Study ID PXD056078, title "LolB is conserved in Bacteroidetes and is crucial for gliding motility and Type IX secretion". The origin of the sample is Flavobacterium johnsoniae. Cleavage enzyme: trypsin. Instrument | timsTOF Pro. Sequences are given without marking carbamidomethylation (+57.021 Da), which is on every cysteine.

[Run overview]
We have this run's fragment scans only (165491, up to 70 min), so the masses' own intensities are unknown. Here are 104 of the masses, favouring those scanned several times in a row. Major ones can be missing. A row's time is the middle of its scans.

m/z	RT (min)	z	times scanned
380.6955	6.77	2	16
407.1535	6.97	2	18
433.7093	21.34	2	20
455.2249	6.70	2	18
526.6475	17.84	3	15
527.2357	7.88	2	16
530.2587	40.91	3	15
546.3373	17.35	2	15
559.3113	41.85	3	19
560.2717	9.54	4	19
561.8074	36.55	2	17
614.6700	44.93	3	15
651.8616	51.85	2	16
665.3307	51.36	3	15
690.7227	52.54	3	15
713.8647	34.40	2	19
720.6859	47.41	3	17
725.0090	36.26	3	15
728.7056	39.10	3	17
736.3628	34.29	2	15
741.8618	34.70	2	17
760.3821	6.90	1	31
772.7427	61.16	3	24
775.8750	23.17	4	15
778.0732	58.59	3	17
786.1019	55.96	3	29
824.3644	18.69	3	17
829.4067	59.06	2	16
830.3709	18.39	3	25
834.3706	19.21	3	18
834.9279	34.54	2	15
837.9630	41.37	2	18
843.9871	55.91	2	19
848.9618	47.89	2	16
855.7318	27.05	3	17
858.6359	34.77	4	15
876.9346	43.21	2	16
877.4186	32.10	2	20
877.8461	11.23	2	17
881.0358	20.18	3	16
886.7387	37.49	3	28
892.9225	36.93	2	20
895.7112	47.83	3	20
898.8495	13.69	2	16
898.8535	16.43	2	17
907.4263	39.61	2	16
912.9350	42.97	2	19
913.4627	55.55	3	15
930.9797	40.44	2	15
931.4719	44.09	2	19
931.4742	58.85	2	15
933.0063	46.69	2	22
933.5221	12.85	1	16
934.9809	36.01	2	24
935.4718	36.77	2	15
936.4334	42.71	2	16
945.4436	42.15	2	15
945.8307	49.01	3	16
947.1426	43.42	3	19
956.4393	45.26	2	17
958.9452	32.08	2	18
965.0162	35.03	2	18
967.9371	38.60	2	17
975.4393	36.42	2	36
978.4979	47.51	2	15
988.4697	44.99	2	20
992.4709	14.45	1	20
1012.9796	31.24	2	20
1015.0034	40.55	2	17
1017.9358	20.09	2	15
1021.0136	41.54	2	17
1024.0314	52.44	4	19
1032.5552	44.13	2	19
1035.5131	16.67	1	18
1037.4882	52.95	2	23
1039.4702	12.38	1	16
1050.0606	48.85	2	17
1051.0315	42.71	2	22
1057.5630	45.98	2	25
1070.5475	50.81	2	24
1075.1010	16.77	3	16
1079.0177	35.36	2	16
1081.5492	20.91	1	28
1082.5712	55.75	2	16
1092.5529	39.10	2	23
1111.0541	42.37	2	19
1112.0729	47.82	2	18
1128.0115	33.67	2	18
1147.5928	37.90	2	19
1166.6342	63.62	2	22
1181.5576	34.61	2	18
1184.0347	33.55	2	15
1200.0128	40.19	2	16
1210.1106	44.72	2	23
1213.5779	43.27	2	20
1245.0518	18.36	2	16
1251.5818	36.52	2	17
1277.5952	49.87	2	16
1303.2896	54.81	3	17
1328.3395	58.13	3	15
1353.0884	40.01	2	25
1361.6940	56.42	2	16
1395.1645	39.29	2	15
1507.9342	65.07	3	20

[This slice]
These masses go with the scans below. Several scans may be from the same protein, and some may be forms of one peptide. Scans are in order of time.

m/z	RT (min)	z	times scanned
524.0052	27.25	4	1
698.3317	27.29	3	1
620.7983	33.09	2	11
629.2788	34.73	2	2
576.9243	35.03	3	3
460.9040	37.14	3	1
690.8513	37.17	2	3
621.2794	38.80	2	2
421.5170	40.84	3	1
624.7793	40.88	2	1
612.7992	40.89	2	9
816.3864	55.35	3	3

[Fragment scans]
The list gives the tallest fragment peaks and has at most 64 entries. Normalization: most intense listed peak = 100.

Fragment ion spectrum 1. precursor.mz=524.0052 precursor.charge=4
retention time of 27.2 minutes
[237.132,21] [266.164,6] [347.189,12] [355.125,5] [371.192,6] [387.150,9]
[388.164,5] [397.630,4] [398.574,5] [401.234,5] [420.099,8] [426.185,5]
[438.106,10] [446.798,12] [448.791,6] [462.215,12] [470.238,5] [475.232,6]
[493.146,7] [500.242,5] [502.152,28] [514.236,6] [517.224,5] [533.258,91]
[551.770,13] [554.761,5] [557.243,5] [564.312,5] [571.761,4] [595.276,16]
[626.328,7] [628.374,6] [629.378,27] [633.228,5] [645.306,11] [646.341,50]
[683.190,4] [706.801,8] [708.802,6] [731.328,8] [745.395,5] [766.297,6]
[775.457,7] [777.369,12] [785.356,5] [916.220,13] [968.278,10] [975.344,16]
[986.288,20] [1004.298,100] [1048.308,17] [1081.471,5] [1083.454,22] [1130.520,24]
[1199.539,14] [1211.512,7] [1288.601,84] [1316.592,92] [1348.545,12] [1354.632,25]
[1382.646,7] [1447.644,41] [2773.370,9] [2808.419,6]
Peak labels:
- 347.189: y3 +EAK
- 462.215: y4 +D
- 533.258: y5 +A
- 646.341: y6 +I
- 777.369: y7 +M
- 237.132: b2 +VH
- 1130.520: b9
- 1316.592: b10 +W
- 1447.644: b11 +M
- 554.761: y9-H2O++
- 475.232: b8-H2O++
- 557.243: b9-NH3++
- 1288.601: a10
- 387.150: ADEA internal
Proposed sequence: VHKDSERDYWMIADEAK (90%)

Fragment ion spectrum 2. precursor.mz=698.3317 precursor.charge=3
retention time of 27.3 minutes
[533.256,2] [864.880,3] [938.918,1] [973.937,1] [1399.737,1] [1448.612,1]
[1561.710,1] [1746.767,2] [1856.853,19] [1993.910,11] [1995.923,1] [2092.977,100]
Peak labels:
- 533.256: y5
- 864.880: y14++
- 1856.853: y15 +K
- 1993.910: y16 +H
- 973.937: b16++
- 2092.977: prec
Proposed sequence: VHKDSERDYWMIADEAK (90%)

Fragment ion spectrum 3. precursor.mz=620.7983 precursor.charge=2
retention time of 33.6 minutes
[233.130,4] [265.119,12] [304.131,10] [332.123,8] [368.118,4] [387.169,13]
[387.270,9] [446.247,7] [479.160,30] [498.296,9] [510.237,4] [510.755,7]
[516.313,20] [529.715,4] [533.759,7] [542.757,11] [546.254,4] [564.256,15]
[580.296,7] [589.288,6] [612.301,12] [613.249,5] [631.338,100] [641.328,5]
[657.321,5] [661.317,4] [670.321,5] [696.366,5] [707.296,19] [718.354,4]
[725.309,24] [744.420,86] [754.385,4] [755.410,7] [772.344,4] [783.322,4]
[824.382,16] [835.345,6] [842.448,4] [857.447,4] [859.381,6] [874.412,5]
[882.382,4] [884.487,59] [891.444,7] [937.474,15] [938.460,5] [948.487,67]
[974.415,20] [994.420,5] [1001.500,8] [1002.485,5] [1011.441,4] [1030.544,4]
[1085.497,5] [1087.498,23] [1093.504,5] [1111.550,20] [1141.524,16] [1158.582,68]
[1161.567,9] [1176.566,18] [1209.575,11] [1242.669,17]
Peak labels:
- 387.270: y3 +VLR
- 516.313: y4 +E
- 631.338: y5 +D
- 744.420: y6 +I
- 891.444: y7 +M[Oxidation]
- 948.487: y8 +G
- 1111.550: y9 +Y
- 498.296: y4-H2O
- 332.123: b3-H2O
- 479.160: b4-H2O
- 546.254: b5-CH4SO
- 265.119: a2
Proposed sequence: EYGM[Oxidation]IDEVLR (99%)

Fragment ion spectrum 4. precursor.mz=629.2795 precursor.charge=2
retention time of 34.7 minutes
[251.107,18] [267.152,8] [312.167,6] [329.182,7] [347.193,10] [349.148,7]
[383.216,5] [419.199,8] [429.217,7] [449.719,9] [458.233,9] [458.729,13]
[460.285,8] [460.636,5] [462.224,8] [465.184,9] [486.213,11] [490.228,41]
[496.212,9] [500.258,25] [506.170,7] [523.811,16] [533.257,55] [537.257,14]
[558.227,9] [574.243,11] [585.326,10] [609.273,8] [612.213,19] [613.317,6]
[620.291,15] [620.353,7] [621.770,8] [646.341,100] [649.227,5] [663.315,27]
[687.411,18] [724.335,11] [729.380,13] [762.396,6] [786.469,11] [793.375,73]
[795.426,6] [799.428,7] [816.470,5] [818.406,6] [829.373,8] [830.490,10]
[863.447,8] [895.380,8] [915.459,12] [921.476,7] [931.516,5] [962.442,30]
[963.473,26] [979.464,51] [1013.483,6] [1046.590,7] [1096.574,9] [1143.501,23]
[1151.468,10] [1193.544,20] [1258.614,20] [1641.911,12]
Against scan 1, this peptide measures about 835.45 Da lighter. Recurring here: scan 1's y3, y4, y5 and y6.
Peak labels:
- 347.193: y3 +EAK
- 462.224: y4 +D
- 533.257: y5 +A
- 646.341: y6 +I
- 793.375: y7 +M[Oxidation]
- 979.464: y8 +W
- 490.228: y8++
- 465.184: b3 +DYW
- 612.213: b4 +M[Oxidation]
- 329.182: y3-H2O
- 729.380: y7-CH4SO
- 915.459: y8-CH4SO
- 962.442: y8-NH3
- 458.233: y8-CH4SO++
- 251.107: a2
Proposed sequence: DYWM[Oxidation]IADEAK (99%)

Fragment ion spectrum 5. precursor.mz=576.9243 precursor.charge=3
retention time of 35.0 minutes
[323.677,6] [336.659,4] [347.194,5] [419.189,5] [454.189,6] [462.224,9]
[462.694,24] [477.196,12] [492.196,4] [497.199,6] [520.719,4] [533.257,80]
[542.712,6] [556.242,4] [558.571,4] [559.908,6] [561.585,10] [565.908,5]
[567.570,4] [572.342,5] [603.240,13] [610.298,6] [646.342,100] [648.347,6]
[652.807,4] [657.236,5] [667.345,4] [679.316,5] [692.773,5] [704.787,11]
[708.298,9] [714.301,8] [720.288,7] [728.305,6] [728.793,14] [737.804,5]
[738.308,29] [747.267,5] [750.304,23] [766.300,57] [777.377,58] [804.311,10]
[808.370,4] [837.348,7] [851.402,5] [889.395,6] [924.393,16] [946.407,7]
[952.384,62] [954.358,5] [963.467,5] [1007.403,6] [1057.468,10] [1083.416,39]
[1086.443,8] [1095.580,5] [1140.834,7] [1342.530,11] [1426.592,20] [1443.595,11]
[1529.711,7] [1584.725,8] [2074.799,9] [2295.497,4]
Relative to scan 1, the neutral mass is about 364.24 Da lighter. Shared peaks include that scan's y3, y4, y5, y6 and y7. Shifted by that mass: that scan's b11 to 1083.416 (b8 here).
Peak labels:
- 347.194: y3 +EAK
- 462.224: y4 +D
- 533.257: y5 +A
- 646.342: y6 +I
- 323.677: y6++
- 777.377: y7 +M
- 963.467: y8 +W
- 603.240: b5
- 766.300: b6 +Y
- 952.384: b7 +W
- 1083.416: b8 +M
- 738.308: a6
- 924.393: a7
Proposed sequence: DSERDYWMIADEAK (99%)

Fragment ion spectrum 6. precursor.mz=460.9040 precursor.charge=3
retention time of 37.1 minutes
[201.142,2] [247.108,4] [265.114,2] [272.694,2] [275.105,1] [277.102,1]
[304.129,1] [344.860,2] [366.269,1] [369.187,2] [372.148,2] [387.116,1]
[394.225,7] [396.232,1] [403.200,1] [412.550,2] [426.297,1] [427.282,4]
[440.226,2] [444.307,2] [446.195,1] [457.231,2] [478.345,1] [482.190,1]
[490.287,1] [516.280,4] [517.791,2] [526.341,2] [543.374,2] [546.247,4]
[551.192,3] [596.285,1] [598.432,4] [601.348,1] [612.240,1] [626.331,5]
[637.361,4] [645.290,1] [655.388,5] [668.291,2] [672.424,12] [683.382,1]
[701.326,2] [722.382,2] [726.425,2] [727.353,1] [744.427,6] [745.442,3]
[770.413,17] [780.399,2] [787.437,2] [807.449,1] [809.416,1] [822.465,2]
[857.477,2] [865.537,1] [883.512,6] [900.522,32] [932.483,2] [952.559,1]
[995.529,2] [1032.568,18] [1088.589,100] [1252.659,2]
Peak labels:
- 444.307: y3 +LRR
- 543.374: y4 +V
- 672.424: y5 +E
- 787.437: y6 +D
- 394.225: y6++
- 900.522: y7 +I
- 516.280: y8++ +M
- 1088.589: y9 +G
- 626.331: y10++ +Y
- 426.297: y3-H2O
- 427.282: y3-NH3
- 526.341: y4-NH3
- 655.388: y5-NH3
- 770.413: y6-NH3
- 883.512: y7-NH3
- 275.105: b2-H2O
- 265.114: a2
- 457.231: IDEV internal
Proposed sequence: EYGMIDEVLRR (99%)

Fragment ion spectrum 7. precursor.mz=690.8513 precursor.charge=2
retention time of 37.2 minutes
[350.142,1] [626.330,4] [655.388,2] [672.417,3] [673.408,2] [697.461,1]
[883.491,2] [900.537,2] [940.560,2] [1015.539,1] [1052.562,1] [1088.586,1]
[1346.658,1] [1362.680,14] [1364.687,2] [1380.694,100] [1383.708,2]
The same neutral mass as scan 6, in a different charge state and at about the same time. Shared peaks include scan 6's y5, y7, y9 and y10++.
Peak labels:
- 672.417: y5
- 900.537: y7 +ID
- 1088.586: y9 +GM
- 626.330: y10++ +Y
- 655.388: y5-NH3
- 883.491: y7-NH3
- 1380.694: prec
Proposed sequence: EYGMIDEVLRR (90%)

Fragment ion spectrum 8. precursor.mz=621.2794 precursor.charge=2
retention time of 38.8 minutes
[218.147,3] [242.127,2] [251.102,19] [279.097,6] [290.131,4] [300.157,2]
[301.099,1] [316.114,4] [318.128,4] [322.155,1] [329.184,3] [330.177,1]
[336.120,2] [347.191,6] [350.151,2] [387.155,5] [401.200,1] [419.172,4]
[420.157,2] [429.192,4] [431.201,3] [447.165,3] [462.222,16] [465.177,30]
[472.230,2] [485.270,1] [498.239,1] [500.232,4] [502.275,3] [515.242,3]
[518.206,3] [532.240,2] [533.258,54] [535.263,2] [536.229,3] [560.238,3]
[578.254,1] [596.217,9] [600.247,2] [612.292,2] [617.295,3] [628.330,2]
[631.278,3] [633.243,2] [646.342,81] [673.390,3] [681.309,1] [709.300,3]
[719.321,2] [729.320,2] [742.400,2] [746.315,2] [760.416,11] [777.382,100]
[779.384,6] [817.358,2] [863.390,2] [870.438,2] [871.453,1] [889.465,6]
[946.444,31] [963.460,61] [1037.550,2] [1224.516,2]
Against scan 4, this peptide measures about 16.00 Da lighter. Recurring here: that scan's b3, y3, y4, y5 and y6. Shifted by that mass: scan 4's b4 to 596.217, y7 to 777.382, y8 to 963.460.
Peak labels:
- 218.147: y2 +AK
- 347.191: y3 +E
- 462.222: y4 +D
- 533.258: y5 +A
- 646.342: y6 +I
- 777.382: y7 +M
- 963.460: y8 +W
- 279.097: b2 +DY
- 465.177: b3 +W
- 596.217: b4 +M
- 709.300: b5 +I
- 329.184: y3-H2O
- 515.242: y5-H2O
- 628.330: y6-H2O
- 946.444: y8-NH3
- 447.165: b3-H2O
- 251.102: a2
- 681.309: a5
- 290.131: WM-CO internal
- 300.157: IAD internal
- 316.114: ADE internal
- 318.128: WM internal
- 322.155: YW-CO internal
- 350.151: YW internal
Proposed sequence: DYWMIADEAK (99%)

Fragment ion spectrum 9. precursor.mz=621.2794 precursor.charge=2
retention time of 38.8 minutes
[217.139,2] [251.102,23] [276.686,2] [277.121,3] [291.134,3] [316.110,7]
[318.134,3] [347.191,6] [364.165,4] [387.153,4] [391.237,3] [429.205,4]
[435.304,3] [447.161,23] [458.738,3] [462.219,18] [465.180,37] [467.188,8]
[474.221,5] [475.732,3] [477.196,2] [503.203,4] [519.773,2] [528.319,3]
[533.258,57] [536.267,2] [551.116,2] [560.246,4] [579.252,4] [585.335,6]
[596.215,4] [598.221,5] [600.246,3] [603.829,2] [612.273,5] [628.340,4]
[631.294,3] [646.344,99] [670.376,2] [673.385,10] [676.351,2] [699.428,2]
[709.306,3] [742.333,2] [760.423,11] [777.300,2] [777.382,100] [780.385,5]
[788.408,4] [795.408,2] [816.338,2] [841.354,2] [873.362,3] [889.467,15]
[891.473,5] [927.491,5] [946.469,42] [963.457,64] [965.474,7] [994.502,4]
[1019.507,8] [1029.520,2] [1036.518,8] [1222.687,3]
The same precursor as scan 8 and at about the same time. Shared peaks include scan 8's b4, b5, y3, y4, y5, y6, y7 and y8.
Peak labels:
- 347.191: y3 +EAK
- 462.219: y4 +D
- 533.258: y5 +A
- 646.344: y6 +I
- 777.382: y7 +M
- 963.457: y8 +W
- 465.180: b3 +DYW
- 596.215: b4 +M
- 709.306: b5 +I
- 628.340: y6-H2O
- 447.161: b3-H2O
- 251.102: a2
- 612.273: prec-H2O++
- 387.153: ADEA internal
Proposed sequence: DYWMIADEAK (99%)

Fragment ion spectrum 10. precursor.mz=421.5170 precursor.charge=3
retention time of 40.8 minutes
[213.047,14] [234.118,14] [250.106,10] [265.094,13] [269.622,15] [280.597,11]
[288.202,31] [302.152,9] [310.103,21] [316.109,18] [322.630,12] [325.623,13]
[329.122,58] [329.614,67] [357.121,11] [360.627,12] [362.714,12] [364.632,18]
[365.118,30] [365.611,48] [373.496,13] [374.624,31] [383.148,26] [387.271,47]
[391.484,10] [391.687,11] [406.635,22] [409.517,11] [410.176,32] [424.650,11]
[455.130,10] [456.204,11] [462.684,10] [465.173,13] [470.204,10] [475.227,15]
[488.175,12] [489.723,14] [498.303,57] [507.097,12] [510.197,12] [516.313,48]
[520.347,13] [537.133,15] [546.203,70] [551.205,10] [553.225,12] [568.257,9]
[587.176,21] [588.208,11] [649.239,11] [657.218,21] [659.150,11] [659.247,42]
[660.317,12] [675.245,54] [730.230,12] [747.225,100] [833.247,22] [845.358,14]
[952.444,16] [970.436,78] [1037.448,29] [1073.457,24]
Compared with scan 3, this peptide measures about 21.95 Da heavier. Recurring here: scan 3's y3 and y4. Moved by the same mass: scan 3's y8 to 970.436.
Peak labels:
- 288.202: y2 +LR
- 387.271: y3 +V
- 516.313: y4 +E
- 391.687: y6++ +ID[Cation:Ca]
- 970.436: y8 +GM
- 747.225: b6
- 498.303: y4-H2O
- 302.152: GMI internal
Proposed sequence: EYGMIDEVLR + a calcium ion in place of two protons (+37.947 Da) (site open) (90%)

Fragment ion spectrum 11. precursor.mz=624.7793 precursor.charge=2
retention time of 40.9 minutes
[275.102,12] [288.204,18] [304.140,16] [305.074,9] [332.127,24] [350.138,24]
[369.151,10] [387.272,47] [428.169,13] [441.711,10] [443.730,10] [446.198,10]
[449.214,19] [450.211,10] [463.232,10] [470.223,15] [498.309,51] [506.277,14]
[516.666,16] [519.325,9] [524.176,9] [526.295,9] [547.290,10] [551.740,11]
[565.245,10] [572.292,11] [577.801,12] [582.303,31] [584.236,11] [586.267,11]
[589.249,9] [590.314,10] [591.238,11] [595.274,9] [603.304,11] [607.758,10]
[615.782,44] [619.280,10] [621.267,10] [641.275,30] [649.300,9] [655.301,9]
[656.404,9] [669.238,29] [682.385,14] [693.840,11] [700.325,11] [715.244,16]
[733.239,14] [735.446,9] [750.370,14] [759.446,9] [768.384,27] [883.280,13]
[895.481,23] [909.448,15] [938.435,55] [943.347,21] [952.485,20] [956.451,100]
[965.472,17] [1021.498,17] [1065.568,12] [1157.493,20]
Against scan 10, this peptide measures about 13.99 Da lighter. Recurring here: that scan's y2 and y3. Moved by the same mass: that scan's b6 to 733.239, y8 to 956.451.
Peak labels:
- 288.204: y2 +LR
- 387.272: y3 +V
- 655.301: y5 +D[Cation:Al]E
- 768.384: y6 +I
- 450.211: y7++ +M
- 956.451: y8 +G
- 350.138: b3 +EYG
- 733.239: b6 +MID[Cation:Al]
- 498.309: y4-H2O
- 750.370: y6-H2O
- 938.435: y8-H2O
- 551.740: y9-NH3++
- 275.102: b2-H2O
- 332.127: b3-H2O
- 715.244: b6-H2O
- 943.347: b8-H2O
- 615.782: prec-H2O++
Proposed sequence: EYGMIDEVLR plus an aluminium ion in place of three protons (+23.958 Da), site not determined (90%)

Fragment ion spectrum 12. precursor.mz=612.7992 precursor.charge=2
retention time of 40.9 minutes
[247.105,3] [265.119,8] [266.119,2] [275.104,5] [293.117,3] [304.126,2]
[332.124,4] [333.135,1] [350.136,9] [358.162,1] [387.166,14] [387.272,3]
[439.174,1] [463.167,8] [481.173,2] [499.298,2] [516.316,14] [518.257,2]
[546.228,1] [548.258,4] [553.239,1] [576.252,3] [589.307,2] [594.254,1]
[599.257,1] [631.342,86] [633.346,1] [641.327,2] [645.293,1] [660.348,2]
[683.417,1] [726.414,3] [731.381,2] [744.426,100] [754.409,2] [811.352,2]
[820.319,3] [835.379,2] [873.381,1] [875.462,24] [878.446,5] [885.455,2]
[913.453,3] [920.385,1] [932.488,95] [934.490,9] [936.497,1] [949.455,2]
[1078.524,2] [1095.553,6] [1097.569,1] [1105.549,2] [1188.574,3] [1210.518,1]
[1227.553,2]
Relative to scan 3, the neutral mass is about 16.00 Da lighter. Shared peaks include that scan's y3, y4, y5 and y6. Moved by the same mass: that scan's y7 to 875.462, y8 to 932.488, y9 to 1095.553.
Peak labels:
- 387.272: y3 +VLR
- 516.316: y4 +E
- 631.342: y5 +D
- 744.426: y6 +I
- 875.462: y7 +M
- 932.488: y8 +G
- 1095.553: y9 +Y
- 293.117: b2 +EY
- 350.136: b3 +G
- 481.173: b4 +M
- 594.254: b5 +I
- 726.414: y6-H2O
- 1078.524: y9-NH3
- 275.104: b2-H2O
- 332.124: b3-H2O
- 463.167: b4-H2O
- 576.252: b5-H2O
- 820.319: b7-H2O
- 265.119: a2
- 358.162: IDE internal
Proposed sequence: EYGMIDEVLR (99%)
Looks chimeric with: YLAM[Oxidation]AAWLDR [z=2] - y4 589.307, y5 660.348, y6 731.381, y8 949.455

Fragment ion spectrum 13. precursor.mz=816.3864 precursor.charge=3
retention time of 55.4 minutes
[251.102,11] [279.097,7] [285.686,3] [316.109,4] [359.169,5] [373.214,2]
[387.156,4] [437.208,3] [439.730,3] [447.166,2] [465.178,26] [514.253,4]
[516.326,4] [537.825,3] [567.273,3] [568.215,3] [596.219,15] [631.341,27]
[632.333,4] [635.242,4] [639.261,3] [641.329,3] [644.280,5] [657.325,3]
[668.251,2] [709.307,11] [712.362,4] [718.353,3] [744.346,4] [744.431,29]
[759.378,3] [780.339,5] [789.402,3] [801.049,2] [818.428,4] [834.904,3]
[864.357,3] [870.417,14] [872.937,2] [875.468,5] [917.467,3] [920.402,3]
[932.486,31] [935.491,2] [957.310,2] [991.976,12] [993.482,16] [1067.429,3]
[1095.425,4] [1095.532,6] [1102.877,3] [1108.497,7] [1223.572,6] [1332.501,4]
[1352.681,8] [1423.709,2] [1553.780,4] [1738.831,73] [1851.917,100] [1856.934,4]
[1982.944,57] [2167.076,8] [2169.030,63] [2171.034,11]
Against scan 8, the neutral mass is about 1205.59 Da heavier. Recurring here: scan 8's b2, b3, b4 and b5. Moved by the same mass: that scan's y2 to 1423.709 (y12 here), y5 to 1738.831 (y15 here), y6 to 1851.917 (y16 here), y7 to 1982.944 (y17 here), y8 to 2169.030 (y18 here).
Peak labels:
- 631.341: y5
- 744.431: y6 +I
- 875.468: y7 +M
- 932.486: y8 +G
- 1095.532: y9 +Y
- 1352.681: y11 +KE
- 1423.709: y12 +A
- 712.362: y12++
- 1738.831: y15 +ADE
- 1851.917: y16 +I
- 1982.944: y17 +M
- 991.976: y17++
- 2169.030: y18 +W
- 279.097: b2 +DY
- 465.178: b3 +W
- 596.219: b4 +M
- 709.307: b5 +I
- 780.339: b6 +A
- 1095.425: b9 +DEA
- 917.467: y16-H2O++
- 447.166: b3-H2O
- 251.102: a2
Proposed sequence: DYWMIADEAKEYGMIDEVLR (99%)

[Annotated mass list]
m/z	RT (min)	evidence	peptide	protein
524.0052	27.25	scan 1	VHKDSERDYWMIADEAK	clpP
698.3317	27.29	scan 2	VHKDSERDYWMIADEAK	clpP
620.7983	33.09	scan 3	EYGM[Oxidation]IDEVLR	clpP
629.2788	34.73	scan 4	DYWM[Oxidation]IADEAK	clpP
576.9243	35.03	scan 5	DSERDYWMIADEAK	clpP
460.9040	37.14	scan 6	EYGMIDEVLRR	clpP
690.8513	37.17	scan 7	EYGMIDEVLRR	clpP
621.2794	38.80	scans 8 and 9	DYWMIADEAK	clpP
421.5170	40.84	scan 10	EYGMIDEVLR and a calcium ion in place of two protons (+37.947 Da), position not fixed by the fragments	clpP
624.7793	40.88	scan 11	EYGMIDEVLR with an aluminium ion in place of three protons (+23.958 Da); the site is not settled	clpP
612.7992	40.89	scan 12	EYGMIDEVLR	clpP
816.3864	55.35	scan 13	DYWMIADEAKEYGMIDEVLR	clpP

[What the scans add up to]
- Scans 1, 2, 3, 4, 5, 6, 7, 8, 9, 10, 11, 12 and 13: 6 peptides of ATP-dependent Clp protease proteolytic subunit (clpP, A0A1M6RHV8). These scans cover residues 196-223 of its 224 residues.